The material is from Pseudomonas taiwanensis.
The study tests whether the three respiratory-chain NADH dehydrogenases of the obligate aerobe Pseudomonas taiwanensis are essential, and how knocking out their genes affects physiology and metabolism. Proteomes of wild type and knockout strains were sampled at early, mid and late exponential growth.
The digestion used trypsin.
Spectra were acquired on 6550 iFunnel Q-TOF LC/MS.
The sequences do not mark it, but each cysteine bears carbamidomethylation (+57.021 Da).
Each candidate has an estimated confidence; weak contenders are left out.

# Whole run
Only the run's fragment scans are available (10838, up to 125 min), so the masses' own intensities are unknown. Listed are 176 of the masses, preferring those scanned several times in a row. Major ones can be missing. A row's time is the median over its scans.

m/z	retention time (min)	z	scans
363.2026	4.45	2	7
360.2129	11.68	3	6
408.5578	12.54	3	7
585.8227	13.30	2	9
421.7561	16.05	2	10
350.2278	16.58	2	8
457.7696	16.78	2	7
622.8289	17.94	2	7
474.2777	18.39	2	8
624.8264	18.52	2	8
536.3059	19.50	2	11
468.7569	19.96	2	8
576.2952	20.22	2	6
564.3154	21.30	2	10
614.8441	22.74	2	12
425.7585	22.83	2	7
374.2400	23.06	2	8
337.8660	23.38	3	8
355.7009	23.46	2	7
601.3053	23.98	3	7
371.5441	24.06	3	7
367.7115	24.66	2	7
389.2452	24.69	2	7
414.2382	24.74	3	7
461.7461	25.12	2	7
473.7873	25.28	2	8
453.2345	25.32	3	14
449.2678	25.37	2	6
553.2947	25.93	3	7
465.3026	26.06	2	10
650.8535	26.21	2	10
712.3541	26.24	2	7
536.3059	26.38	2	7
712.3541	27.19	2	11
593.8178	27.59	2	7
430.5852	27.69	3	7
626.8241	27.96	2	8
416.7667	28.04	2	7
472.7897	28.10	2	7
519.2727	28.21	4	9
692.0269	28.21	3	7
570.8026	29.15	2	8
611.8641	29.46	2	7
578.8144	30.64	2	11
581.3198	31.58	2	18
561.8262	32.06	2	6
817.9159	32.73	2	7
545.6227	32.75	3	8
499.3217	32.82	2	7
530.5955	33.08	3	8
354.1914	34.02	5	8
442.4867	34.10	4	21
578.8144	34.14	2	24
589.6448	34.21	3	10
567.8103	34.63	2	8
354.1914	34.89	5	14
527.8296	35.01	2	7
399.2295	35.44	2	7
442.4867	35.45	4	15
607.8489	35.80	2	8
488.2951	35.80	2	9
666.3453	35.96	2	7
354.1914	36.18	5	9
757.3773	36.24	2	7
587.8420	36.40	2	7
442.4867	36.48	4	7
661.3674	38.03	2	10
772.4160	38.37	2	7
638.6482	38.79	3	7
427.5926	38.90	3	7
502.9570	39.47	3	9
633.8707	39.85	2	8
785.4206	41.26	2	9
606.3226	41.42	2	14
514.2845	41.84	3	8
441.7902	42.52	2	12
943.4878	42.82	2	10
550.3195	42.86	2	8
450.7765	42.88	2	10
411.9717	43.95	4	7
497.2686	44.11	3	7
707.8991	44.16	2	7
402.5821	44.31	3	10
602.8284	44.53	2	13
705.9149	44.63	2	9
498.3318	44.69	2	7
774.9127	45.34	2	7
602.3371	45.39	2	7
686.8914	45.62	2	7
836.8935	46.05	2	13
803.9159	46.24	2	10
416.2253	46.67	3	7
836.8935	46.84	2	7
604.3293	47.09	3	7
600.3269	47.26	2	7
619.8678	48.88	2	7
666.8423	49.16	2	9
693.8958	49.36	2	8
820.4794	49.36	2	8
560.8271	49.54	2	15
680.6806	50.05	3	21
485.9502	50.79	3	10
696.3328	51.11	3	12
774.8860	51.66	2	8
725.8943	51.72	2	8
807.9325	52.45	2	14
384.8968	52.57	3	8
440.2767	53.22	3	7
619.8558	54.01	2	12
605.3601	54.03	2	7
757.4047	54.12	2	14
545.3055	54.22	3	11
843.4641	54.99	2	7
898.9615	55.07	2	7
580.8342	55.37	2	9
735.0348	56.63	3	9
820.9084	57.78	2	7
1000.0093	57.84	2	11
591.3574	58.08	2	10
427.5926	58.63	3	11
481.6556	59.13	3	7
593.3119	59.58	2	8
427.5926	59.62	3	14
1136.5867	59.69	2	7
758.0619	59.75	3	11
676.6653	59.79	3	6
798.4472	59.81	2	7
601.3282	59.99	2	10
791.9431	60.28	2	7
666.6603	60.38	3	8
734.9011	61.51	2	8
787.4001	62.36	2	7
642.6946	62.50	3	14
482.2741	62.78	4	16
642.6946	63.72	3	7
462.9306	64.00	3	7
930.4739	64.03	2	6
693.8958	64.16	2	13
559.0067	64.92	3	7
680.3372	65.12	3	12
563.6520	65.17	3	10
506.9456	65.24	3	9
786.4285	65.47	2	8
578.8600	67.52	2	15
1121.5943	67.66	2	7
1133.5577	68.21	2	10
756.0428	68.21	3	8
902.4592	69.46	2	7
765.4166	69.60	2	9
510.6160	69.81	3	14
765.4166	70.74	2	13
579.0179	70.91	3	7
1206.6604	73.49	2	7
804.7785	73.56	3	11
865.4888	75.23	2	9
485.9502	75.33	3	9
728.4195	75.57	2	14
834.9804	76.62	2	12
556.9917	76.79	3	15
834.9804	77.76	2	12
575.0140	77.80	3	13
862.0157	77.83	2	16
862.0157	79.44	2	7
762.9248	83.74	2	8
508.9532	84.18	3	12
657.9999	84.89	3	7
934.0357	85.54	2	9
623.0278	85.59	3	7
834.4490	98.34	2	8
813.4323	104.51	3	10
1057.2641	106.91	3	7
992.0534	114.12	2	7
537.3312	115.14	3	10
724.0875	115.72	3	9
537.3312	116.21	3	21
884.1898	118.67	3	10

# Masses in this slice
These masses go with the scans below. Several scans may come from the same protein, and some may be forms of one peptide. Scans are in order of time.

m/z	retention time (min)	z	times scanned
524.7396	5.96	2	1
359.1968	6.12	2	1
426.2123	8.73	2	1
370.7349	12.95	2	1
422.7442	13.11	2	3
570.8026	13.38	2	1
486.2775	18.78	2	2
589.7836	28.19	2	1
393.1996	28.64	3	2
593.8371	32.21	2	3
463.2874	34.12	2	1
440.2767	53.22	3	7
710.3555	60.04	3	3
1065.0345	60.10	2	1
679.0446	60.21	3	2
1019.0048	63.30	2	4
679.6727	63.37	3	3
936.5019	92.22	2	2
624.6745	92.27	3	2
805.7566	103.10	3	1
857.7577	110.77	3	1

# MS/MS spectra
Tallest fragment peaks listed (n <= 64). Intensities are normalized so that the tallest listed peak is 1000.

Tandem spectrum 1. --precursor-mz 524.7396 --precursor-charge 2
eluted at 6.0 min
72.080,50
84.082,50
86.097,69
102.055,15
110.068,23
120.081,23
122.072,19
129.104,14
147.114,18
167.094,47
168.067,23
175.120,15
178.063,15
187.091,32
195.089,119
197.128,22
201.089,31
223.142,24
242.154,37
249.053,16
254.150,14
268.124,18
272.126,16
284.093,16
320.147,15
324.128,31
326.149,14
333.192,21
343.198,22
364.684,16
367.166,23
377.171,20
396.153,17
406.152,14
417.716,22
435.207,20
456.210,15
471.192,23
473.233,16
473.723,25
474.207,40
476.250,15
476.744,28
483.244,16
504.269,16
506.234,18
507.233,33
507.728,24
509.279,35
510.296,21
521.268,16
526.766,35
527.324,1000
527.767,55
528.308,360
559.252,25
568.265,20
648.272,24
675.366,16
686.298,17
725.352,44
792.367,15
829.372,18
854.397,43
Proposed peptide: GHEFGSTTGR, probability 0.90
Source protein: Adenylosuccinate synthetase (purA, A0ABR6V2R2)
Fragment annotation:
72.080,50 (none)
84.082,50 (none)
86.097,69 (none)
102.055,15 (imm. E)
110.068,23 (none)
120.081,23 (imm. F)
122.072,19 (none)
129.104,14 (none)
147.114,18 (none)
167.094,47 (a2)
168.067,23 (none)
175.120,15 (y1)
178.063,15 (none)
187.091,32 (none)
195.089,119 (b2)
197.128,22 (none)
201.089,31 (none)
223.142,24 (none)
242.154,37 (none)
249.053,16 (none)
254.150,14 (none)
268.124,18 (none)
272.126,16 (none)
284.093,16 (none)
320.147,15 (none)
324.128,31 (b3)
326.149,14 (none)
333.192,21 (y3)
343.198,22 (none)
364.684,16 (none)
367.166,23 (none)
377.171,20 (none)
396.153,17 (none)
406.152,14 (none)
417.716,22 (none)
435.207,20 (none)
456.210,15 (none)
471.192,23 (b4)
473.233,16 (none)
473.723,25 (none)
474.207,40 (none)
476.250,15 (none)
476.744,28 (none)
483.244,16 (none)
504.269,16 (none)
506.234,18 (none)
507.233,33 (none)
507.728,24 (none)
509.279,35 (none)
510.296,21 (none)
521.268,16 (y5)
526.766,35 (none)
527.324,1000 (none)
527.767,55 (none)
528.308,360 (none)
559.252,25 (none)
568.265,20 (none)
648.272,24 (none)
675.366,16 (none)
686.298,17 (none)
725.352,44 (y7)
792.367,15 (none)
829.372,18 (none)
854.397,43 (y8)

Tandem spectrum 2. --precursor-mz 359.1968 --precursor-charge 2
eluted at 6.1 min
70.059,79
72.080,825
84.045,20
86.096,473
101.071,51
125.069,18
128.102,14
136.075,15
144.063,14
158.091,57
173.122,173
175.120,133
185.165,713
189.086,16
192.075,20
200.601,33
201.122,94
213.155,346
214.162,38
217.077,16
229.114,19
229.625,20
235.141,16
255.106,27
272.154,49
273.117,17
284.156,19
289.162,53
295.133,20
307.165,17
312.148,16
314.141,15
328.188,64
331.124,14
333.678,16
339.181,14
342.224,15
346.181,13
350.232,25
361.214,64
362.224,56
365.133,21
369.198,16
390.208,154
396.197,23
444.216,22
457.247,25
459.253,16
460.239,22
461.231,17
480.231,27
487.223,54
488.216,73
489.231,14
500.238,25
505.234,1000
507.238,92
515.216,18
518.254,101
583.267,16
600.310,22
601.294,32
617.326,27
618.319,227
Proposed peptide: VLDTGGR, probability 0.98
Source protein: Sulfate ABC transporter substrate-binding protein (HU747_20315, A0ABR6VDF4)
Fragment annotation:
70.059,79 (none)
72.080,825 (imm. V)
84.045,20 (none)
86.096,473 (imm. L/I)
101.071,51 (none)
125.069,18 (none)
128.102,14 (none)
136.075,15 (none)
144.063,14 (none)
158.091,57 (y1-NH3)
173.122,173 (none)
175.120,133 (y1)
185.165,713 (a2)
189.086,16 (none)
192.075,20 (none)
200.601,33 (none)
201.122,94 (none)
213.155,346 (none)
214.162,38 (none)
217.077,16 (none)
229.114,19 (none)
229.625,20 (none)
235.141,16 (none)
255.106,27 (none)
272.154,49 (none)
273.117,17 (none)
284.156,19 (none)
289.162,53 (y3)
295.133,20 (none)
307.165,17 (none)
312.148,16 (none)
314.141,15 (none)
328.188,64 (b3)
331.124,14 (internal DTGG)
333.678,16 (none)
339.181,14 (none)
342.224,15 (none)
346.181,13 (none)
350.232,25 (none)
361.214,64 (none)
362.224,56 (none)
365.133,21 (none)
369.198,16 (none)
390.208,154 (y4)
396.197,23 (none)
444.216,22 (none)
457.247,25 (none)
459.253,16 (none)
460.239,22 (none)
461.231,17 (none)
480.231,27 (none)
487.223,54 (y5-H2O)
488.216,73 (y5-NH3)
489.231,14 (none)
500.238,25 (none)
505.234,1000 (y5)
507.238,92 (none)
515.216,18 (none)
518.254,101 (none)
583.267,16 (none)
600.310,22 (y6-H2O)
601.294,32 (y6-NH3)
617.326,27 (none)
618.319,227 (y6)

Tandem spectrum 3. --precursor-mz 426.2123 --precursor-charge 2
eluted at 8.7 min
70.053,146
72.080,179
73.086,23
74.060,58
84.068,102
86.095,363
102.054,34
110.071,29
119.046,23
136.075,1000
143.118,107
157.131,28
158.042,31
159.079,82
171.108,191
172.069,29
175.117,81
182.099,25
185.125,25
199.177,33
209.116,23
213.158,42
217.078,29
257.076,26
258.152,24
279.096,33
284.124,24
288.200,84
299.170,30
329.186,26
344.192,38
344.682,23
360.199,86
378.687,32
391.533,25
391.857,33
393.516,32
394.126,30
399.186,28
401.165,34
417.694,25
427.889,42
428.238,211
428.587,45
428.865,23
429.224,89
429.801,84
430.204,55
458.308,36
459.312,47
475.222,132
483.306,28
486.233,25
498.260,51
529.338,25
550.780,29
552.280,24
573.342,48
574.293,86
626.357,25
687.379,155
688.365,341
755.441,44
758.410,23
Proposed peptide: YN[Deamidated]DAVIR, probability 0.95
Source protein: Small ribosomal subunit protein bS6 (rpsF, A0A7L9GL49)
Fragment annotation:
70.053,146 (none)
72.080,179 (imm. V)
73.086,23 (none)
74.060,58 (none)
84.068,102 (none)
86.095,363 (imm. L/I)
102.054,34 (none)
110.071,29 (none)
119.046,23 (none)
136.075,1000 (imm. Y)
143.118,107 (none)
157.131,28 (none)
158.042,31 (none)
159.079,82 (none)
171.108,191 (none)
172.069,29 (none)
175.117,81 (y1)
182.099,25 (none)
185.125,25 (none)
199.177,33 (none)
209.116,23 (none)
213.158,42 (internal VI)
217.078,29 (none)
257.076,26 (none)
258.152,24 (none)
279.096,33 (b2)
284.124,24 (none)
288.200,84 (y2)
299.170,30 (none)
329.186,26 (none)
344.192,38 (none)
344.682,23 (y6^2)
360.199,86 (none)
378.687,32 (none)
391.533,25 (none)
391.857,33 (none)
393.516,32 (none)
394.126,30 (b3)
399.186,28 (none)
401.165,34 (internal N[Deamidated]DAV)
417.694,25 (none)
427.889,42 (none)
428.238,211 (none)
428.587,45 (none)
428.865,23 (none)
429.224,89 (none)
429.801,84 (none)
430.204,55 (none)
458.308,36 (y4)
459.312,47 (none)
475.222,132 (none)
483.306,28 (none)
486.233,25 (none)
498.260,51 (none)
529.338,25 (none)
550.780,29 (none)
552.280,24 (none)
573.342,48 (y5)
574.293,86 (none)
626.357,25 (none)
687.379,155 (none)
688.365,341 (y6)
755.441,44 (none)
758.410,23 (none)

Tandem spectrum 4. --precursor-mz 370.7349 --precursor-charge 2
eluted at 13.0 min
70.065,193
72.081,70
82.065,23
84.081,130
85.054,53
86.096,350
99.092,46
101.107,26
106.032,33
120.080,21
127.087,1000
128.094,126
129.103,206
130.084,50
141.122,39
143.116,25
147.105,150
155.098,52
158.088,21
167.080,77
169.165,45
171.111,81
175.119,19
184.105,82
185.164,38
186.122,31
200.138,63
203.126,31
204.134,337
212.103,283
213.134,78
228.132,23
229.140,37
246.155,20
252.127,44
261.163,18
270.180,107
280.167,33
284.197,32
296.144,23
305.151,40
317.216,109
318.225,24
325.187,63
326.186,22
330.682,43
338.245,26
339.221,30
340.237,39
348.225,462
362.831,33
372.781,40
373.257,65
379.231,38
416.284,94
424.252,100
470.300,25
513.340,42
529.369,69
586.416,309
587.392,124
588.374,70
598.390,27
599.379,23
Proposed peptide: LNPVGLK, probability 0.60; none of these, probability 0.40
Source protein: Response regulator transcription factor (HU747_15130, A0ABR6V8Y0), if the peptide is right
Fragment annotation:
70.065,193 (imm. P)
72.081,70 (imm. V)
82.065,23 (none)
84.081,130 (imm. K-NH3)
85.054,53 (none)
86.096,350 (imm. L/I)
99.092,46 (none)
101.107,26 (imm. K)
106.032,33 (none)
120.080,21 (none)
127.087,1000 (none)
128.094,126 (none)
129.103,206 (y1-H2O)
130.084,50 (y1-NH3)
141.122,39 (none)
143.116,25 (none)
147.105,150 (none)
155.098,52 (none)
158.088,21 (none)
167.080,77 (none)
169.165,45 (none)
171.111,81 (none)
175.119,19 (none)
184.105,82 (none)
185.164,38 (none)
186.122,31 (none)
200.138,63 (a2)
203.126,31 (none)
204.134,337 (none)
212.103,283 (none)
213.134,78 (none)
228.132,23 (b2)
229.140,37 (none)
246.155,20 (none)
252.127,44 (none)
261.163,18 (none)
270.180,107 (none)
280.167,33 (none)
284.197,32 (none)
296.144,23 (none)
305.151,40 (none)
317.216,109 (y3)
318.225,24 (none)
325.187,63 (b3)
326.186,22 (none)
330.682,43 (none)
338.245,26 (none)
339.221,30 (none)
340.237,39 (none)
348.225,462 (none)
362.831,33 (none)
372.781,40 (none)
373.257,65 (none)
379.231,38 (none)
416.284,94 (y4)
424.252,100 (b4)
470.300,25 (none)
513.340,42 (y5)
529.369,69 (none)
586.416,309 (none)
587.392,124 (none)
588.374,70 (none)
598.390,27 (none)
599.379,23 (none)

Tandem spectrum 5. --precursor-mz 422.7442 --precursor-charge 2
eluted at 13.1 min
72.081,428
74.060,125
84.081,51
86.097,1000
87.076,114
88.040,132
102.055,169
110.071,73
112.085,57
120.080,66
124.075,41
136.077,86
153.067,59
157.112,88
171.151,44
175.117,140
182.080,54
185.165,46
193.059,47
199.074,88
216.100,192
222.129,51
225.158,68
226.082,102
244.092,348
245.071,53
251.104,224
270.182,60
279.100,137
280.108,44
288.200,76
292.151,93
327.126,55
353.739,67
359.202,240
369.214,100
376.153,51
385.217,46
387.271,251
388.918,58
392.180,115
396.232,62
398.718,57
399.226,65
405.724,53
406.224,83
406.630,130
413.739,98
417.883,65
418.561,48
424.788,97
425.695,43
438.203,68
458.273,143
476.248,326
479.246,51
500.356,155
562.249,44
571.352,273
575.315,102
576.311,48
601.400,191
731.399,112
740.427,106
Proposed peptide: NETIVLR, probability 0.98
Source protein: Adenylosuccinate synthetase (purA, A0ABR6V2R2)
Fragment annotation:
72.081,428 (imm. V)
74.060,125 (imm. T)
84.081,51 (none)
86.097,1000 (imm. L/I)
87.076,114 (none)
88.040,132 (none)
102.055,169 (imm. E)
110.071,73 (none)
112.085,57 (none)
120.080,66 (none)
124.075,41 (none)
136.077,86 (none)
153.067,59 (none)
157.112,88 (none)
171.151,44 (none)
175.117,140 (y1)
182.080,54 (none)
185.165,46 (none)
193.059,47 (none)
199.074,88 (none)
216.100,192 (a2)
222.129,51 (none)
225.158,68 (none)
226.082,102 (b2-H2O)
244.092,348 (b2)
245.071,53 (none)
251.104,224 (none)
270.182,60 (none)
279.100,137 (none)
280.108,44 (none)
288.200,76 (y2)
292.151,93 (none)
327.126,55 (b3-H2O)
353.739,67 (none)
359.202,240 (none)
369.214,100 (none)
376.153,51 (none)
385.217,46 (none)
387.271,251 (y3)
388.918,58 (none)
392.180,115 (none)
396.232,62 (none)
398.718,57 (none)
399.226,65 (none)
405.724,53 (none)
406.224,83 (none)
406.630,130 (none)
413.739,98 (prec-H2O^2)
417.883,65 (none)
418.561,48 (none)
424.788,97 (none)
425.695,43 (none)
438.203,68 (none)
458.273,143 (none)
476.248,326 (none)
479.246,51 (none)
500.356,155 (y4)
562.249,44 (none)
571.352,273 (none)
575.315,102 (none)
576.311,48 (none)
601.400,191 (y5)
731.399,112 (none)
740.427,106 (none)

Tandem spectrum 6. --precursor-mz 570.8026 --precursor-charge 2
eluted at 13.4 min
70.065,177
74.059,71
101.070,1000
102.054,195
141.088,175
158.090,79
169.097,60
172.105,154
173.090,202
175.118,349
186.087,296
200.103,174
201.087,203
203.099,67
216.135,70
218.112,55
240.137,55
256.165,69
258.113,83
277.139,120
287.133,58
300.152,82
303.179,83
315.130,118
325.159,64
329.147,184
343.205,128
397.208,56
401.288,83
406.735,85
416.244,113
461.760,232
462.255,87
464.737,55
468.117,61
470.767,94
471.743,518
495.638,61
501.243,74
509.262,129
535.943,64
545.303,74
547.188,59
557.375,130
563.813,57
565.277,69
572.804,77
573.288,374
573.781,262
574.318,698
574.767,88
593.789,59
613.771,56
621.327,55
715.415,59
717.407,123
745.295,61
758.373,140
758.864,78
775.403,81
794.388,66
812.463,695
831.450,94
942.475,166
Proposed peptide: AEQPGLELQR, probability 0.99
Source protein: Indole-3-glycerol phosphate synthase (trpC, A0ABR6VC69)
Fragment annotation:
70.065,177 (imm. P)
74.059,71 (none)
101.070,1000 (imm. Q)
102.054,195 (imm. E)
141.088,175 (none)
158.090,79 (y1-NH3)
169.097,60 (none)
172.105,154 (none)
173.090,202 (a2)
175.118,349 (y1)
186.087,296 (none)
200.103,174 (none)
201.087,203 (b2)
203.099,67 (none)
216.135,70 (none)
218.112,55 (none)
240.137,55 (none)
256.165,69 (none)
258.113,83 (none)
277.139,120 (none)
287.133,58 (none)
300.152,82 (none)
303.179,83 (y2)
315.130,118 (none)
325.159,64 (none)
329.147,184 (b3)
343.205,128 (none)
397.208,56 (internal PGLE)
401.288,83 (none)
406.735,85 (y7^2)
416.244,113 (none)
461.760,232 (y8-H2O^2)
462.255,87 (y8-NH3^2)
464.737,55 (none)
468.117,61 (none)
470.767,94 (y8^2)
471.743,518 (none)
495.638,61 (none)
501.243,74 (none)
509.262,129 (none)
535.943,64 (none)
545.303,74 (y4)
547.188,59 (none)
557.375,130 (none)
563.813,57 (none)
565.277,69 (none)
572.804,77 (none)
573.288,374 (none)
573.781,262 (none)
574.318,698 (none)
574.767,88 (none)
593.789,59 (none)
613.771,56 (none)
621.327,55 (none)
715.415,59 (y6)
717.407,123 (none)
745.295,61 (none)
758.373,140 (none)
758.864,78 (none)
775.403,81 (none)
794.388,66 (none)
812.463,695 (y7)
831.450,94 (none)
942.475,166 (none)

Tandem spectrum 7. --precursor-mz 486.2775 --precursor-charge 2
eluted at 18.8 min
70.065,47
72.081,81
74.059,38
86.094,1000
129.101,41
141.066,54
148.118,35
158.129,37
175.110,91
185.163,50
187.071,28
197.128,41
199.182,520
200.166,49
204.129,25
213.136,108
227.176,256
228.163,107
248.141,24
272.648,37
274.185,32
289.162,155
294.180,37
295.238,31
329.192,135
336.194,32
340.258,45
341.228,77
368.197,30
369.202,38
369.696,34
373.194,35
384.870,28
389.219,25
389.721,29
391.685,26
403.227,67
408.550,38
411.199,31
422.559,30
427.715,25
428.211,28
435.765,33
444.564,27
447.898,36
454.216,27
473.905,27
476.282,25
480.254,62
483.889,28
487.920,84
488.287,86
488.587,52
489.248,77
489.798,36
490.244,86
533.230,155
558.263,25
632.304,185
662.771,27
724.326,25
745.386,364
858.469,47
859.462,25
Proposed peptide: ILLVEDNR, probability 0.98
Source protein: Response regulator transcription factor (HU747_15130, A0ABR6V8Y0)
Fragment annotation:
70.065,47 (none)
72.081,81 (imm. V)
74.059,38 (none)
86.094,1000 (imm. L/I)
129.101,41 (none)
141.066,54 (none)
148.118,35 (none)
158.129,37 (none)
175.110,91 (none)
185.163,50 (none)
187.071,28 (none)
197.128,41 (none)
199.182,520 (a2)
200.166,49 (none)
204.129,25 (none)
213.136,108 (none)
227.176,256 (b2)
228.163,107 (none)
248.141,24 (none)
272.648,37 (none)
274.185,32 (none)
289.162,155 (y2)
294.180,37 (none)
295.238,31 (none)
329.192,135 (none)
336.194,32 (none)
340.258,45 (b3)
341.228,77 (none)
368.197,30 (none)
369.202,38 (none)
369.696,34 (none)
373.194,35 (y6^2)
384.870,28 (none)
389.219,25 (none)
389.721,29 (none)
391.685,26 (none)
403.227,67 (none)
408.550,38 (none)
411.199,31 (none)
422.559,30 (none)
427.715,25 (none)
428.211,28 (none)
435.765,33 (none)
444.564,27 (none)
447.898,36 (none)
454.216,27 (none)
473.905,27 (none)
476.282,25 (none)
480.254,62 (none)
483.889,28 (none)
487.920,84 (none)
488.287,86 (none)
488.587,52 (none)
489.248,77 (none)
489.798,36 (none)
490.244,86 (none)
533.230,155 (y4)
558.263,25 (none)
632.304,185 (y5)
662.771,27 (none)
724.326,25 (none)
745.386,364 (y6)
858.469,47 (y7)
859.462,25 (none)

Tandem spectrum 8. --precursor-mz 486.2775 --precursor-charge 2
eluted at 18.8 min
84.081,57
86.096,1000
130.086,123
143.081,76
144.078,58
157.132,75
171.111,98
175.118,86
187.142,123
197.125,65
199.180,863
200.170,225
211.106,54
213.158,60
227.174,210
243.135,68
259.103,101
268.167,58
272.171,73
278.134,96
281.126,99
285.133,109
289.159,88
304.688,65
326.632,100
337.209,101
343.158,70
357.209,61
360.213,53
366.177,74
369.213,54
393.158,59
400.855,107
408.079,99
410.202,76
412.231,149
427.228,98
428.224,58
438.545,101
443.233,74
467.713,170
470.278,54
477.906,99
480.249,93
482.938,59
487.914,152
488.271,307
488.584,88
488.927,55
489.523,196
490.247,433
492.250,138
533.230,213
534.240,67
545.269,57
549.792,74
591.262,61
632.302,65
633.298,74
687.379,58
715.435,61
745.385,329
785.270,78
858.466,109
Same precursor as scan 7 and at about the same time. Recurring here: scan 7's b2, y2, y4, y5, y6 and y7.
Proposed peptide: ILLVEDNR, probability 0.99
Source protein: Response regulator transcription factor (HU747_15130, A0ABR6V8Y0)
Fragment annotation:
84.081,57 (none)
86.096,1000 (imm. L/I)
130.086,123 (none)
143.081,76 (none)
144.078,58 (none)
157.132,75 (none)
171.111,98 (none)
175.118,86 (y1)
187.142,123 (none)
197.125,65 (none)
199.180,863 (a2)
200.170,225 (none)
211.106,54 (none)
213.158,60 (none)
227.174,210 (b2)
243.135,68 (none)
259.103,101 (none)
268.167,58 (none)
272.171,73 (none)
278.134,96 (none)
281.126,99 (none)
285.133,109 (none)
289.159,88 (y2)
304.688,65 (none)
326.632,100 (none)
337.209,101 (none)
343.158,70 (none)
357.209,61 (none)
360.213,53 (none)
366.177,74 (none)
369.213,54 (none)
393.158,59 (none)
400.855,107 (none)
408.079,99 (none)
410.202,76 (none)
412.231,149 (none)
427.228,98 (none)
428.224,58 (none)
438.545,101 (none)
443.233,74 (none)
467.713,170 (none)
470.278,54 (none)
477.906,99 (none)
480.249,93 (none)
482.938,59 (none)
487.914,152 (none)
488.271,307 (none)
488.584,88 (none)
488.927,55 (none)
489.523,196 (none)
490.247,433 (none)
492.250,138 (none)
533.230,213 (y4)
534.240,67 (none)
545.269,57 (none)
549.792,74 (none)
591.262,61 (none)
632.302,65 (y5)
633.298,74 (none)
687.379,58 (none)
715.435,61 (none)
745.385,329 (y6)
785.270,78 (none)
858.466,109 (y7)

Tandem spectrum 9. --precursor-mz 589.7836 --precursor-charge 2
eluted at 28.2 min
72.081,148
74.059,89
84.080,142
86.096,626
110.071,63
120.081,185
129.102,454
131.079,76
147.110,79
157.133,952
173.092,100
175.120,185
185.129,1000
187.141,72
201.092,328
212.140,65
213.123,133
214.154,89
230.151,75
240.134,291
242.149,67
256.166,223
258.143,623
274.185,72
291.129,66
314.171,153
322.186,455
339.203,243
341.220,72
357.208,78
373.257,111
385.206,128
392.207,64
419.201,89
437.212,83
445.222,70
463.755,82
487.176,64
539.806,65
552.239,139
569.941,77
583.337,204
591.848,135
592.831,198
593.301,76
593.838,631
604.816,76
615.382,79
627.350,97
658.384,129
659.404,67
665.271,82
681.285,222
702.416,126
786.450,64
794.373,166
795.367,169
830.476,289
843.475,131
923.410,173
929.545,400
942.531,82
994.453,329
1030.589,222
Proposed peptide: ALAELEDN[Deamidated]FR, probability 0.99
Source protein: Small ribosomal subunit protein bS6 (rpsF, A0A7L9GL49)
Fragment annotation:
72.081,148 (none)
74.059,89 (none)
84.080,142 (none)
86.096,626 (imm. L/I)
110.071,63 (none)
120.081,185 (imm. F)
129.102,454 (none)
131.079,76 (none)
147.110,79 (none)
157.133,952 (a2)
173.092,100 (none)
175.120,185 (y1)
185.129,1000 (b2)
187.141,72 (none)
201.092,328 (none)
212.140,65 (none)
213.123,133 (none)
214.154,89 (none)
230.151,75 (none)
240.134,291 (none)
242.149,67 (none)
256.166,223 (b3)
258.143,623 (none)
274.185,72 (none)
291.129,66 (none)
314.171,153 (internal LAE)
322.186,455 (y2)
339.203,243 (none)
341.220,72 (none)
357.208,78 (none)
373.257,111 (none)
385.206,128 (b4)
392.207,64 (none)
419.201,89 (y3-H2O)
437.212,83 (y3)
445.222,70 (none)
463.755,82 (none)
487.176,64 (none)
539.806,65 (none)
552.239,139 (y4)
569.941,77 (none)
583.337,204 (none)
591.848,135 (none)
592.831,198 (none)
593.301,76 (none)
593.838,631 (none)
604.816,76 (none)
615.382,79 (none)
627.350,97 (none)
658.384,129 (none)
659.404,67 (none)
665.271,82 (none)
681.285,222 (y5)
702.416,126 (none)
786.450,64 (none)
794.373,166 (y6)
795.367,169 (none)
830.476,289 (none)
843.475,131 (none)
923.410,173 (y7)
929.545,400 (none)
942.531,82 (none)
994.453,329 (y8)
1030.589,222 (none)

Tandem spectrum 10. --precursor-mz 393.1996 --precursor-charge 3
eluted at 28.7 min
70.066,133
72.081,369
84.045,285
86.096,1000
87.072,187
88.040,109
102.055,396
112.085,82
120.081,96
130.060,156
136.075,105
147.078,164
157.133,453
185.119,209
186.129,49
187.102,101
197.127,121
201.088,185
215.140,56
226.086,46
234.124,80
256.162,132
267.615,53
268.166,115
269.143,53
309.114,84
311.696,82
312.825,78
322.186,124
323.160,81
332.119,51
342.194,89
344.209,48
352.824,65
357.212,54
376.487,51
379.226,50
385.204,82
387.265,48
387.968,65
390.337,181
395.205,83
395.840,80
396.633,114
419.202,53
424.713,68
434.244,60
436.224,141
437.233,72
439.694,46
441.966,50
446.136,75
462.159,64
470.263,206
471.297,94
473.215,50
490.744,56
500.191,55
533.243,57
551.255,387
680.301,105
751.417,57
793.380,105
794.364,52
Against scan 9, this peptide measures about 0.98 Da lighter. Recurring here: scan 9's b3, b4 and y2. Shifted by that mass: scan 9's y4 to 551.255, y5 to 680.301, y6 to 793.380.
Proposed peptide: ALAELEDNFR, probability 0.99
Source protein: Small ribosomal subunit protein bS6 (rpsF, A0A7L9GL49)
Fragment annotation:
70.066,133 (none)
72.081,369 (none)
84.045,285 (imm. E-H2O)
86.096,1000 (imm. L/I)
87.072,187 (none)
88.040,109 (imm. D)
102.055,396 (imm. E)
112.085,82 (imm. R-NH3)
120.081,96 (imm. F)
130.060,156 (none)
136.075,105 (none)
147.078,164 (none)
157.133,453 (a2)
185.119,209 (none)
186.129,49 (none)
187.102,101 (none)
197.127,121 (none)
201.088,185 (none)
215.140,56 (none)
226.086,46 (none)
234.124,80 (none)
256.162,132 (b3)
267.615,53 (y4-NH3^2)
268.166,115 (none)
269.143,53 (none)
309.114,84 (none)
311.696,82 (none)
312.825,78 (none)
322.186,124 (y2)
323.160,81 (none)
332.119,51 (none)
342.194,89 (none)
344.209,48 (none)
352.824,65 (none)
357.212,54 (a4)
376.487,51 (none)
379.226,50 (none)
385.204,82 (b4)
387.265,48 (none)
387.968,65 (none)
390.337,181 (none)
395.205,83 (none)
395.840,80 (none)
396.633,114 (none)
419.202,53 (y3-NH3)
424.713,68 (none)
434.244,60 (none)
436.224,141 (y3)
437.233,72 (none)
439.694,46 (none)
441.966,50 (none)
446.136,75 (none)
462.159,64 (none)
470.263,206 (none)
471.297,94 (none)
473.215,50 (none)
490.744,56 (none)
500.191,55 (none)
533.243,57 (y4-H2O)
551.255,387 (y4)
680.301,105 (y5)
751.417,57 (none)
793.380,105 (y6)
794.364,52 (none)

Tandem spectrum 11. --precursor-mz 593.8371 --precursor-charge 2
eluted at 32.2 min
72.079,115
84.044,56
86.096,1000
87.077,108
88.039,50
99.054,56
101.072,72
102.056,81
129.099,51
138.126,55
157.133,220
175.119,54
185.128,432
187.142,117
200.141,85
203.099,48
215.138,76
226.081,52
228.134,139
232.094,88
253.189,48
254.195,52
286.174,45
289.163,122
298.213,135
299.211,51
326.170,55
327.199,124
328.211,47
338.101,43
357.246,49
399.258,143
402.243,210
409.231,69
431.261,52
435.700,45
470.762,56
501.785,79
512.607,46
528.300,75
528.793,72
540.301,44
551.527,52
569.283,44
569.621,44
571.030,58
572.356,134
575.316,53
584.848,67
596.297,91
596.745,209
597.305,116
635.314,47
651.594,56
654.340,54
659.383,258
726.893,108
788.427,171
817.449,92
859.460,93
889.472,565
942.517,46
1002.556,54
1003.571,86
Proposed peptide: LAITESGILNR, probability 0.99
Source protein: Indole-3-glycerol phosphate synthase (trpC, A0ABR6VC69)
Fragment annotation:
72.079,115 (none)
84.044,56 (imm. E-H2O)
86.096,1000 (imm. L/I)
87.077,108 (none)
88.039,50 (none)
99.054,56 (none)
101.072,72 (none)
102.056,81 (imm. E)
129.099,51 (none)
138.126,55 (none)
157.133,220 (a2)
175.119,54 (y1)
185.128,432 (b2)
187.142,117 (internal IT-CO)
200.141,85 (none)
203.099,48 (none)
215.138,76 (internal IT)
226.081,52 (none)
228.134,139 (internal LN)
232.094,88 (none)
253.189,48 (none)
254.195,52 (none)
286.174,45 (internal AIT)
289.163,122 (y2)
298.213,135 (b3)
299.211,51 (none)
326.170,55 (none)
327.199,124 (none)
328.211,47 (none)
338.101,43 (none)
357.246,49 (none)
399.258,143 (b4)
402.243,210 (y3)
409.231,69 (none)
431.261,52 (none)
435.700,45 (none)
470.762,56 (none)
501.785,79 (y9^2)
512.607,46 (none)
528.300,75 (b5)
528.793,72 (y10-NH3^2)
540.301,44 (none)
551.527,52 (none)
569.283,44 (none)
569.621,44 (none)
571.030,58 (none)
572.356,134 (y5)
575.316,53 (none)
584.848,67 (none)
596.297,91 (none)
596.745,209 (none)
597.305,116 (none)
635.314,47 (none)
651.594,56 (none)
654.340,54 (b7-H2O)
659.383,258 (y6)
726.893,108 (none)
788.427,171 (y7)
817.449,92 (none)
859.460,93 (none)
889.472,565 (y8)
942.517,46 (none)
1002.556,54 (y9)
1003.571,86 (none)

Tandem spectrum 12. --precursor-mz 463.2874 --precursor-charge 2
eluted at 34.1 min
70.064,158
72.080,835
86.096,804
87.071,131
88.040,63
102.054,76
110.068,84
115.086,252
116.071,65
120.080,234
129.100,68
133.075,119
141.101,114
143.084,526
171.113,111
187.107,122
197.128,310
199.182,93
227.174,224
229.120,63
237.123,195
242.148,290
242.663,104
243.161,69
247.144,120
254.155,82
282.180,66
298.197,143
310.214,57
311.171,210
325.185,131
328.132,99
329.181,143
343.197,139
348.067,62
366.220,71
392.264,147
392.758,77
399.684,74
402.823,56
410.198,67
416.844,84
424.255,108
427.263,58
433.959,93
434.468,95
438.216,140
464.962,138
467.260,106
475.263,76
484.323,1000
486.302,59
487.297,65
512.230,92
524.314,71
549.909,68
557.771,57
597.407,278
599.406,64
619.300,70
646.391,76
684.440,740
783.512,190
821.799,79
Proposed peptide: AAVSLPVIR, probability 0.85; none of these, probability 0.15
Source protein: Indole-3-glycerol phosphate synthase (trpC, A0ABR6VC69)
Fragment annotation:
70.064,158 (imm. P)
72.080,835 (imm. V)
86.096,804 (imm. L/I)
87.071,131 (none)
88.040,63 (none)
102.054,76 (none)
110.068,84 (none)
115.086,252 (a2)
116.071,65 (none)
120.080,234 (none)
129.100,68 (none)
133.075,119 (none)
141.101,114 (none)
143.084,526 (none)
171.113,111 (internal AV)
187.107,122 (internal VS)
197.128,310 (internal PV)
199.182,93 (none)
227.174,224 (none)
229.120,63 (none)
237.123,195 (none)
242.148,290 (b3)
242.663,104 (y4^2)
243.161,69 (none)
247.144,120 (none)
254.155,82 (none)
282.180,66 (none)
298.197,143 (none)
310.214,57 (internal LPV)
311.171,210 (b4-H2O)
325.185,131 (none)
328.132,99 (none)
329.181,143 (b4)
343.197,139 (none)
348.067,62 (none)
366.220,71 (none)
392.264,147 (y7^2)
392.758,77 (none)
399.684,74 (none)
402.823,56 (none)
410.198,67 (none)
416.844,84 (none)
424.255,108 (b5-H2O)
427.263,58 (none)
433.959,93 (none)
434.468,95 (none)
438.216,140 (none)
464.962,138 (none)
467.260,106 (none)
475.263,76 (none)
484.323,1000 (y4)
486.302,59 (none)
487.297,65 (none)
512.230,92 (none)
524.314,71 (none)
549.909,68 (none)
557.771,57 (none)
597.407,278 (y5)
599.406,64 (none)
619.300,70 (none)
646.391,76 (none)
684.440,740 (y6)
783.512,190 (y7)
821.799,79 (none)

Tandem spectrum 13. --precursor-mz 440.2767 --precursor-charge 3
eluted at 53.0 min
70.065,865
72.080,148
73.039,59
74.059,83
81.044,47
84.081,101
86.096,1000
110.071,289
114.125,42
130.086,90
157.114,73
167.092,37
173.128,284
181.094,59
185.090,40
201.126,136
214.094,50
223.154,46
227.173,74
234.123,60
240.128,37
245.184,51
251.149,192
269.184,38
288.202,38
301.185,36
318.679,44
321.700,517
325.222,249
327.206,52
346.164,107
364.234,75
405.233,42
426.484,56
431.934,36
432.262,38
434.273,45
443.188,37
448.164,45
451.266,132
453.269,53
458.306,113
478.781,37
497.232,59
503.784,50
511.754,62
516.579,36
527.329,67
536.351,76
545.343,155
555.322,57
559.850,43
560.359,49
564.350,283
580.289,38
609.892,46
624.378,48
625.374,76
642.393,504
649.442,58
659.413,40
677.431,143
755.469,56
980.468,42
Proposed peptide: TVLHLIPSGILR, probability 0.99
Source protein: Adenylosuccinate synthetase (purA, A0ABR6V2R2)
Fragment annotation:
70.065,865 (imm. P)
72.080,148 (imm. V)
73.039,59 (none)
74.059,83 (a1)
81.044,47 (none)
84.081,101 (none)
86.096,1000 (imm. L/I)
110.071,289 (imm. H)
114.125,42 (none)
130.086,90 (none)
157.114,73 (none)
167.092,37 (none)
173.128,284 (a2)
181.094,59 (none)
185.090,40 (internal PS)
201.126,136 (b2)
214.094,50 (none)
223.154,46 (internal LH-CO)
227.173,74 (internal LI)
234.123,60 (none)
240.128,37 (none)
245.184,51 (none)
251.149,192 (internal LH)
269.184,38 (none)
288.202,38 (y2)
301.185,36 (none)
318.679,44 (none)
321.700,517 (y6^2)
325.222,249 (none)
327.206,52 (none)
346.164,107 (none)
364.234,75 (internal LHL)
405.233,42 (none)
426.484,56 (none)
431.934,36 (none)
432.262,38 (none)
434.273,45 (prec-H2O^3)
443.188,37 (none)
448.164,45 (none)
451.266,132 (b4)
453.269,53 (none)
458.306,113 (y4)
478.781,37 (none)
497.232,59 (none)
503.784,50 (none)
511.754,62 (none)
516.579,36 (none)
527.329,67 (y5-H2O)
536.351,76 (none)
545.343,155 (y5)
555.322,57 (none)
559.850,43 (y10^2)
560.359,49 (none)
564.350,283 (b5)
580.289,38 (none)
609.892,46 (none)
624.378,48 (y6-H2O)
625.374,76 (y6-NH3)
642.393,504 (y6)
649.442,58 (a6)
659.413,40 (b6-H2O)
677.431,143 (b6)
755.469,56 (y7)
980.468,42 (none)

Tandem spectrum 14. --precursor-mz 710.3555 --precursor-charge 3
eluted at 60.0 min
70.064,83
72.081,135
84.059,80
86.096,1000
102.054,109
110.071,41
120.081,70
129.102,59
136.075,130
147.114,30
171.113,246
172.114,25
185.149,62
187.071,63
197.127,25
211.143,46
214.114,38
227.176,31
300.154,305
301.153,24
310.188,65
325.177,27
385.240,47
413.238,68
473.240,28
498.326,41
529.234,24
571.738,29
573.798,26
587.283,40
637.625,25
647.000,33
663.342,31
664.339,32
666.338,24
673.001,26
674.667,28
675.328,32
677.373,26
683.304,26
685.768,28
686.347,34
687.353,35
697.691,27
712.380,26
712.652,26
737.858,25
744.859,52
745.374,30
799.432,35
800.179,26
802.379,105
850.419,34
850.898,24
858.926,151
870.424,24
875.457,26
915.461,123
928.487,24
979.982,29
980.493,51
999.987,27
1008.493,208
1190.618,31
Proposed peptide: LGELLDYHNFQLVNYYK, probability 0.99
Source protein: Adenylosuccinate synthetase (purA, A0ABR6V2R2)
Fragment annotation:
70.064,83 (none)
72.081,135 (imm. V)
84.059,80 (none)
86.096,1000 (imm. L/I)
102.054,109 (imm. E)
110.071,41 (imm. H)
120.081,70 (imm. F)
129.102,59 (y1-H2O)
136.075,130 (imm. Y)
147.114,30 (y1)
171.113,246 (b2)
172.114,25 (b2 isotope)
185.149,62 (none)
187.071,63 (internal GE)
197.127,25 (none)
211.143,46 (none)
214.114,38 (none)
227.176,31 (internal LL)
300.154,305 (b3)
301.153,24 (none)
310.188,65 (none)
325.177,27 (none)
385.240,47 (none)
413.238,68 (b4)
473.240,28 (y3)
498.326,41 (none)
529.234,24 (none)
571.738,29 (none)
573.798,26 (none)
587.283,40 (y4)
637.625,25 (none)
647.000,33 (none)
663.342,31 (y10^2)
664.339,32 (none)
666.338,24 (none)
673.001,26 (none)
674.667,28 (none)
675.328,32 (none)
677.373,26 (none)
683.304,26 (none)
685.768,28 (none)
686.347,34 (y5)
687.353,35 (none)
697.691,27 (none)
712.380,26 (none)
712.652,26 (none)
737.858,25 (none)
744.859,52 (y11^2)
745.374,30 (none)
799.432,35 (y6)
800.179,26 (none)
802.379,105 (y12^2)
850.419,34 (y13-NH3^2)
850.898,24 (none)
858.926,151 (y13^2)
870.424,24 (none)
875.457,26 (none)
915.461,123 (y14^2)
928.487,24 (none)
979.982,29 (y15^2)
980.493,51 (none)
999.987,27 (y16-NH3^2)
1008.493,208 (y16^2)
1190.618,31 (none)

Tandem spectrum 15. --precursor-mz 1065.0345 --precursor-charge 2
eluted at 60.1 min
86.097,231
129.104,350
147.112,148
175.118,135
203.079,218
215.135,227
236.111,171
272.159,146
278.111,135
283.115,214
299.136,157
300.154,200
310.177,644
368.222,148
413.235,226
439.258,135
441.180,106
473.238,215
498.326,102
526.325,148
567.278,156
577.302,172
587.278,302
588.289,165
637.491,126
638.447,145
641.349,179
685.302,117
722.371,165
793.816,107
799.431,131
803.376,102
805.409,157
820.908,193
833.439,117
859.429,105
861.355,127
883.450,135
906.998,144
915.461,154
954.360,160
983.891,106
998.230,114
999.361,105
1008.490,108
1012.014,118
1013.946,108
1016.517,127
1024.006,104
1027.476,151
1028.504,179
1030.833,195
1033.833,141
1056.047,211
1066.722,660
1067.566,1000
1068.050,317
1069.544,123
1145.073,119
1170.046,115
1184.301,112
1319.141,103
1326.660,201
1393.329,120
Same neutral mass as scan 14, in a different charge state and at about the same time. Recurring here: scan 14's b3, b4, y1, y3, y4, y6, y14^2 and y16^2.
Proposed peptide: LGELLDYHNFQLVNYYK, probability 0.99
Source protein: Adenylosuccinate synthetase (purA, A0ABR6V2R2)
Fragment annotation:
86.097,231 (imm. L/I)
129.104,350 (none)
147.112,148 (y1)
175.118,135 (none)
203.079,218 (none)
215.135,227 (none)
236.111,171 (none)
272.159,146 (a3)
278.111,135 (none)
283.115,214 (none)
299.136,157 (none)
300.154,200 (b3)
310.177,644 (y2)
368.222,148 (none)
413.235,226 (b4)
439.258,135 (none)
441.180,106 (none)
473.238,215 (y3)
498.326,102 (a5)
526.325,148 (b5)
567.278,156 (none)
577.302,172 (none)
587.278,302 (y4)
588.289,165 (none)
637.491,126 (none)
638.447,145 (none)
641.349,179 (b6)
685.302,117 (none)
722.371,165 (b12^2)
793.816,107 (none)
799.431,131 (y6)
803.376,102 (none)
805.409,157 (none)
820.908,193 (none)
833.439,117 (none)
859.429,105 (none)
861.355,127 (none)
883.450,135 (none)
906.998,144 (none)
915.461,154 (y14^2)
954.360,160 (none)
983.891,106 (none)
998.230,114 (none)
999.361,105 (none)
1008.490,108 (y16^2)
1012.014,118 (none)
1013.946,108 (none)
1016.517,127 (none)
1024.006,104 (none)
1027.476,151 (none)
1028.504,179 (none)
1030.833,195 (none)
1033.833,141 (none)
1056.047,211 (none)
1066.722,660 (none)
1067.566,1000 (none)
1068.050,317 (none)
1069.544,123 (none)
1145.073,119 (none)
1170.046,115 (none)
1184.301,112 (none)
1319.141,103 (none)
1326.660,201 (none)
1393.329,120 (none)

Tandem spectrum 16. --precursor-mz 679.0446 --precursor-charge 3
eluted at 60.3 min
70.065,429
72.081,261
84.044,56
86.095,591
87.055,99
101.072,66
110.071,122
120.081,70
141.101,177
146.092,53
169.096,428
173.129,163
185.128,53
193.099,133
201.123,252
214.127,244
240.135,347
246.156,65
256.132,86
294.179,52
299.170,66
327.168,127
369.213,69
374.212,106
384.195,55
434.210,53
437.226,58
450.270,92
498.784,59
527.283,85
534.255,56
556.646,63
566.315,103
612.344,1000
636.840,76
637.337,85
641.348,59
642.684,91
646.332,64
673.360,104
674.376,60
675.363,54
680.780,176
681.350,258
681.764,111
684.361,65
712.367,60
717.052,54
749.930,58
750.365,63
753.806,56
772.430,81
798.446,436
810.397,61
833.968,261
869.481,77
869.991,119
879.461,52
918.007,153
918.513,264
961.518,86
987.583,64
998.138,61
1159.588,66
Proposed peptide: ISPAAPLILSYHVALDQAR, probability 0.99
Source protein: Adenylosuccinate synthetase (purA, A0ABR6V2R2)
Fragment annotation:
70.065,429 (imm. P)
72.081,261 (imm. V)
84.044,56 (imm. Q-NH3)
86.095,591 (imm. L/I)
87.055,99 (none)
101.072,66 (imm. Q)
110.071,122 (imm. H)
120.081,70 (none)
141.101,177 (none)
146.092,53 (none)
169.096,428 (none)
173.129,163 (a2)
185.128,53 (none)
193.099,133 (none)
201.123,252 (b2)
214.127,244 (none)
240.135,347 (internal PAA)
246.156,65 (y2)
256.132,86 (none)
294.179,52 (none)
299.170,66 (none)
327.168,127 (internal SPAA)
369.213,69 (b4)
374.212,106 (y3)
384.195,55 (none)
434.210,53 (none)
437.226,58 (none)
450.270,92 (internal PAAPL)
498.784,59 (none)
527.283,85 (none)
534.255,56 (none)
556.646,63 (none)
566.315,103 (none)
612.344,1000 (y17^3)
636.840,76 (y11^2)
637.337,85 (y11^2 isotope)
641.348,59 (none)
642.684,91 (none)
646.332,64 (none)
673.360,104 (y6)
674.376,60 (none)
675.363,54 (none)
680.780,176 (none)
681.350,258 (none)
681.764,111 (none)
684.361,65 (none)
712.367,60 (none)
717.052,54 (none)
749.930,58 (y13^2)
750.365,63 (none)
753.806,56 (none)
772.430,81 (y7)
798.446,436 (y14^2)
810.397,61 (none)
833.968,261 (y15^2)
869.481,77 (y16^2)
869.991,119 (none)
879.461,52 (none)
918.007,153 (y17^2)
918.513,264 (y17^2 isotope)
961.518,86 (y18^2)
987.583,64 (none)
998.138,61 (none)
1159.588,66 (y10)

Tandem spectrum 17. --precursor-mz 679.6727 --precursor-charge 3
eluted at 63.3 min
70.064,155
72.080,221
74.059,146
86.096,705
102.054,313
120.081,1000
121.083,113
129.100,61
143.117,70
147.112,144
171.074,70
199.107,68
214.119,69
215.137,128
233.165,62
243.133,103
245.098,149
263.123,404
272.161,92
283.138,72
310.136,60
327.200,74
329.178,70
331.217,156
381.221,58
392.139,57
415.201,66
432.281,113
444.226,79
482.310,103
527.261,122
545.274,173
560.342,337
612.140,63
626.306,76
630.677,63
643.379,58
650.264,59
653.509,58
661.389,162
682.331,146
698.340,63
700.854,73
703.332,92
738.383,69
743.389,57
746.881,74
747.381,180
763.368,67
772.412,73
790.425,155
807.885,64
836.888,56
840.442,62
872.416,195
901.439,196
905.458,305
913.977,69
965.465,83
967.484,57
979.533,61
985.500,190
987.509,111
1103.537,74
Proposed peptide: VGSGPFPTELFDETGATLAK, probability 0.99
Source protein: Adenylosuccinate synthetase (purA, A0ABR6V2R2)
Fragment annotation:
70.064,155 (imm. P)
72.080,221 (imm. V)
74.059,146 (y1^2)
86.096,705 (imm. L/I)
102.054,313 (imm. E)
120.081,1000 (imm. F)
121.083,113 (imm. F isotope)
129.100,61 (none)
143.117,70 (none)
147.112,144 (y1)
171.074,70 (none)
199.107,68 (internal PT)
214.119,69 (none)
215.137,128 (none)
233.165,62 (none)
243.133,103 (internal EL)
245.098,149 (none)
263.123,404 (none)
272.161,92 (y6-NH3^2)
283.138,72 (b4-H2O)
310.136,60 (none)
327.200,74 (none)
329.178,70 (none)
331.217,156 (none)
381.221,58 (none)
392.139,57 (none)
415.201,66 (none)
432.281,113 (y4)
444.226,79 (y9-H2O^2)
482.310,103 (none)
527.261,122 (b6-H2O)
545.274,173 (b6)
560.342,337 (y6)
612.140,63 (none)
626.306,76 (none)
630.677,63 (none)
643.379,58 (y7-H2O)
650.264,59 (none)
653.509,58 (none)
661.389,162 (y7)
682.331,146 (none)
698.340,63 (none)
700.854,73 (none)
703.332,92 (internal PTELFD)
738.383,69 (none)
743.389,57 (none)
746.881,74 (y14^2)
747.381,180 (none)
763.368,67 (none)
772.412,73 (y8-H2O)
790.425,155 (y8)
807.885,64 (none)
836.888,56 (none)
840.442,62 (none)
872.416,195 (b9)
901.439,196 (none)
905.458,305 (y9)
913.977,69 (none)
965.465,83 (none)
967.484,57 (b10-H2O)
979.533,61 (none)
985.500,190 (b10)
987.509,111 (none)
1103.537,74 (none)

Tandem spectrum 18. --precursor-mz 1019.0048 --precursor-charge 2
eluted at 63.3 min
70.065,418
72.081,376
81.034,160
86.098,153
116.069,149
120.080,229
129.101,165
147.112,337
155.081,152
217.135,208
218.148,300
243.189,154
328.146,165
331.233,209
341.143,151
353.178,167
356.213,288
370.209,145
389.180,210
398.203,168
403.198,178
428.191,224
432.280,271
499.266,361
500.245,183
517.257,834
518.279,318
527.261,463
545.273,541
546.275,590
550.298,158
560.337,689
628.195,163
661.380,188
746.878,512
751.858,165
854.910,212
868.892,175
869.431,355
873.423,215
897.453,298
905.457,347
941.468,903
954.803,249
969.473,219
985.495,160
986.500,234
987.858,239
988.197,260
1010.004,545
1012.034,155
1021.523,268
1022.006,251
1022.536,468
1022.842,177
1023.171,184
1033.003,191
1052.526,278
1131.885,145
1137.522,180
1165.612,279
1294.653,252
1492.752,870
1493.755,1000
The same neutral mass as scan 17, at another charge and at about the same time. Shared peaks include scan 17's b6, b10, y1, y4, y6, y7, y9 and y14^2.
Proposed peptide: VGSGPFPTELFDETGATLAK, probability 0.99
Source protein: Adenylosuccinate synthetase (purA, A0ABR6V2R2)
Fragment annotation:
70.065,418 (imm. P)
72.081,376 (imm. V)
81.034,160 (none)
86.098,153 (imm. L/I)
116.069,149 (none)
120.080,229 (imm. F)
129.101,165 (a2)
147.112,337 (y1)
155.081,152 (internal GP)
217.135,208 (none)
218.148,300 (y2)
243.189,154 (none)
328.146,165 (none)
331.233,209 (y3)
341.143,151 (none)
353.178,167 (none)
356.213,288 (none)
370.209,145 (a5)
389.180,210 (internal SGPF)
398.203,168 (b5)
403.198,178 (none)
428.191,224 (none)
432.280,271 (y4)
499.266,361 (none)
500.245,183 (none)
517.257,834 (none)
518.279,318 (none)
527.261,463 (b6-H2O)
545.273,541 (b6)
546.275,590 (none)
550.298,158 (none)
560.337,689 (y6)
628.195,163 (none)
661.380,188 (y7)
746.878,512 (y14^2)
751.858,165 (none)
854.910,212 (none)
868.892,175 (none)
869.431,355 (none)
873.423,215 (none)
897.453,298 (y17^2)
905.457,347 (y9)
941.468,903 (none)
954.803,249 (none)
969.473,219 (y19^2)
985.495,160 (b10)
986.500,234 (none)
987.858,239 (none)
988.197,260 (none)
1010.004,545 (prec-H2O^2)
1012.034,155 (none)
1021.523,268 (none)
1022.006,251 (none)
1022.536,468 (none)
1022.842,177 (none)
1023.171,184 (none)
1033.003,191 (none)
1052.526,278 (y10)
1131.885,145 (none)
1137.522,180 (none)
1165.612,279 (y11)
1294.653,252 (y12)
1492.752,870 (y14)
1493.755,1000 (y14 isotope)

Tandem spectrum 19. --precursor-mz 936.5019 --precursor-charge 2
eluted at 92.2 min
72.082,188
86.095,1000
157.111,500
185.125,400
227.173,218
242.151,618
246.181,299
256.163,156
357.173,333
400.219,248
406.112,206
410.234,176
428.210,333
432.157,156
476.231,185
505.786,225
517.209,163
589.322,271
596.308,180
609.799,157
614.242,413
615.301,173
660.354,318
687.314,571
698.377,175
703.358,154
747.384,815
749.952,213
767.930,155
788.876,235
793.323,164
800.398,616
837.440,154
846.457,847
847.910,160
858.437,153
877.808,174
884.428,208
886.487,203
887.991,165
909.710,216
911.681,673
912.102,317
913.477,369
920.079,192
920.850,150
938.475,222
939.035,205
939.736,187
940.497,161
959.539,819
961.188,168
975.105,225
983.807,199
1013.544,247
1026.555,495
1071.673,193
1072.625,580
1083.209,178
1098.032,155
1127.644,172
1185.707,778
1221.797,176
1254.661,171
Proposed peptide: ALGADCVLLIVSALDDVK, probability 0.99
Source protein: Indole-3-glycerol phosphate synthase (trpC, A0ABR6VC69)
Fragment annotation:
72.082,188 (imm. V)
86.095,1000 (imm. L/I)
157.111,500 (none)
185.125,400 (b2)
227.173,218 (none)
242.151,618 (b3)
246.181,299 (y2)
256.163,156 (none)
357.173,333 (internal LGAD)
400.219,248 (a5)
406.112,206 (none)
410.234,176 (none)
428.210,333 (b5)
432.157,156 (none)
476.231,185 (y4)
505.786,225 (none)
517.209,163 (none)
589.322,271 (y5)
596.308,180 (none)
609.799,157 (none)
614.242,413 (none)
615.301,173 (none)
660.354,318 (y6)
687.314,571 (b7)
698.377,175 (none)
703.358,154 (none)
747.384,815 (y7)
749.952,213 (none)
767.930,155 (none)
788.876,235 (none)
793.323,164 (none)
800.398,616 (b8)
837.440,154 (none)
846.457,847 (y8)
847.910,160 (none)
858.437,153 (none)
877.808,174 (none)
884.428,208 (none)
886.487,203 (none)
887.991,165 (none)
909.710,216 (none)
911.681,673 (none)
912.102,317 (none)
913.477,369 (b9)
920.079,192 (none)
920.850,150 (none)
938.475,222 (none)
939.035,205 (none)
939.736,187 (none)
940.497,161 (none)
959.539,819 (y9)
961.188,168 (none)
975.105,225 (none)
983.807,199 (none)
1013.544,247 (none)
1026.555,495 (b10)
1071.673,193 (none)
1072.625,580 (y10)
1083.209,178 (none)
1098.032,155 (none)
1127.644,172 (none)
1185.707,778 (y11)
1221.797,176 (none)
1254.661,171 (none)

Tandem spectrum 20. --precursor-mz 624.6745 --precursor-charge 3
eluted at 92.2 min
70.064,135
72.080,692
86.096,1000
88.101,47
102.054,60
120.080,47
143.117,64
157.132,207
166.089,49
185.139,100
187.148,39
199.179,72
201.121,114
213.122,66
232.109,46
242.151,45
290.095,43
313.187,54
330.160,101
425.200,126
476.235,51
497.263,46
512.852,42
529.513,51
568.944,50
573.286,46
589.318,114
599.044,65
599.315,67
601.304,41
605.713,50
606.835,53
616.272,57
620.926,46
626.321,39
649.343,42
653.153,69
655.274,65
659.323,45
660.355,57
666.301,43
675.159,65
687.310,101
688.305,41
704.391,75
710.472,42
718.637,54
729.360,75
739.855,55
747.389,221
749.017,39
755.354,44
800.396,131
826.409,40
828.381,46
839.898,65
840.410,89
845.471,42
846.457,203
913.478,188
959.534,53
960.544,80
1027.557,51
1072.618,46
Same neutral mass as scan 19, at another charge and at about the same time. Recurring here: scan 19's b9, y4, y5, y6, y7, y8, y9 and y10.
Proposed peptide: ALGADCVLLIVSALDDVK, probability 0.99
Source protein: Indole-3-glycerol phosphate synthase (trpC, A0ABR6VC69)
Fragment annotation:
70.064,135 (none)
72.080,692 (imm. V)
86.096,1000 (imm. L/I)
88.101,47 (none)
102.054,60 (none)
120.080,47 (none)
143.117,64 (none)
157.132,207 (a2)
166.089,49 (none)
185.139,100 (none)
187.148,39 (none)
199.179,72 (none)
201.121,114 (none)
213.122,66 (none)
232.109,46 (none)
242.151,45 (b3)
290.095,43 (none)
313.187,54 (b4)
330.160,101 (none)
425.200,126 (none)
476.235,51 (y4)
497.263,46 (none)
512.852,42 (none)
529.513,51 (none)
568.944,50 (none)
573.286,46 (none)
589.318,114 (y5)
599.044,65 (none)
599.315,67 (none)
601.304,41 (none)
605.713,50 (none)
606.835,53 (none)
616.272,57 (none)
620.926,46 (none)
626.321,39 (none)
649.343,42 (none)
653.153,69 (none)
655.274,65 (none)
659.323,45 (none)
660.355,57 (y6)
666.301,43 (none)
675.159,65 (none)
687.310,101 (b7)
688.305,41 (none)
704.391,75 (none)
710.472,42 (none)
718.637,54 (none)
729.360,75 (none)
739.855,55 (none)
747.389,221 (y7)
749.017,39 (none)
755.354,44 (none)
800.396,131 (b8)
826.409,40 (none)
828.381,46 (none)
839.898,65 (none)
840.410,89 (none)
845.471,42 (none)
846.457,203 (y8)
913.478,188 (b9)
959.534,53 (y9)
960.544,80 (none)
1027.557,51 (none)
1072.618,46 (y10)

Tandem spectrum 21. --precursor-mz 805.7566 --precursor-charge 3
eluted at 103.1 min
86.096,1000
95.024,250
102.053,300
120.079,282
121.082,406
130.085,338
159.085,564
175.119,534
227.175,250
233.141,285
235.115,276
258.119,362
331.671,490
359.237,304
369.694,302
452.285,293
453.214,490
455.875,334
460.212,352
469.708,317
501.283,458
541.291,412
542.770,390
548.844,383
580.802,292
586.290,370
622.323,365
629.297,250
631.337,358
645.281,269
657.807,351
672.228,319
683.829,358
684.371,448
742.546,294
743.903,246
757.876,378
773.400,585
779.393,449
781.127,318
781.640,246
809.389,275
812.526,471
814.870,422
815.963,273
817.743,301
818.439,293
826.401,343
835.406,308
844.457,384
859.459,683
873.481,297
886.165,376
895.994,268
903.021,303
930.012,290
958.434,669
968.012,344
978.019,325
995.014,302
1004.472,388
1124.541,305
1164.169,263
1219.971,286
Proposed peptide: not identified

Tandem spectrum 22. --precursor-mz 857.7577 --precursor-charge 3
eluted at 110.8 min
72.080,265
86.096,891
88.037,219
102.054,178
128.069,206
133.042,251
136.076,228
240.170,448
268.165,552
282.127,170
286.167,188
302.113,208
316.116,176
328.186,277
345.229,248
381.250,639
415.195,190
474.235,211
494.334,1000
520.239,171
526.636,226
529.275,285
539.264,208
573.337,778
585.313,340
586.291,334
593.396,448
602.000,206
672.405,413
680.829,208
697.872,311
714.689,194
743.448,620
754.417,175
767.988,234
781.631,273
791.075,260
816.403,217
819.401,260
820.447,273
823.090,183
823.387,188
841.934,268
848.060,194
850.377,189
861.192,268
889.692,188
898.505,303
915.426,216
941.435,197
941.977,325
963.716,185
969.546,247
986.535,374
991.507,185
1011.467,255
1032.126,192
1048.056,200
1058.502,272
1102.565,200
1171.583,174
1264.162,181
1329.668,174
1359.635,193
Proposed peptide: no confident match

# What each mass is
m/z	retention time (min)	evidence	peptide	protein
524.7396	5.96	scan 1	GHEFGSTTGR	purA
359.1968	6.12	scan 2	VLDTGGR	Sulfate ABC transporter substrate-binding protein (A0ABR6VDF4)
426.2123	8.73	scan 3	YN[Deamidated]DAVIR	rpsF
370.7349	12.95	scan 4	LNPVGLK (uncertain)	Response regulator transcription factor (A0ABR6V8Y0), if the peptide is right
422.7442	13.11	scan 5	NETIVLR	purA
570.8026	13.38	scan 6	AEQPGLELQR	trpC
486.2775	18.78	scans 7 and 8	ILLVEDNR	Response regulator transcription factor (A0ABR6V8Y0)
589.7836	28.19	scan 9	ALAELEDN[Deamidated]FR	rpsF
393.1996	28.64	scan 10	ALAELEDNFR	rpsF
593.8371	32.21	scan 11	LAITESGILNR	trpC
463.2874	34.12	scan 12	AAVSLPVIR	trpC
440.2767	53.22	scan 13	TVLHLIPSGILR	purA
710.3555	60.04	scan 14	LGELLDYHNFQLVNYYK	purA
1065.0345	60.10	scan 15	LGELLDYHNFQLVNYYK	purA
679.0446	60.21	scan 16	ISPAAPLILSYHVALDQAR	purA
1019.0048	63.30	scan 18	VGSGPFPTELFDETGATLAK	purA
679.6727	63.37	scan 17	VGSGPFPTELFDETGATLAK	purA
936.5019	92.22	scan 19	ALGADCVLLIVSALDDVK	trpC
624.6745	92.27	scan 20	ALGADCVLLIVSALDDVK	trpC
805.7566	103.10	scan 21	no label	-
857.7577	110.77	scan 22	no label	-

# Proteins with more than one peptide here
- Scans 1, 5, 13, 14, 15, 16, 17 and 18: 6 peptides of Adenylosuccinate synthetase (purA, A0ABR6V2R2). These scans cover residues 51-62, 100-118, 162-178, 274-293, 295-304 and 420-426 of its 430 residues.
- Scans 3, 9 and 10: 2 peptides of Small ribosomal subunit protein bS6 (rpsF, A0A7L9GL49). These scans cover residues 70-86 of its 141 residues.
- Scans 6, 11, 12, 19 and 20: 4 peptides of Indole-3-glycerol phosphate synthase (trpC, A0ABR6VC69). These scans cover residues 114-122, 137-154, 220-230 and 253-262 of its 277 residues.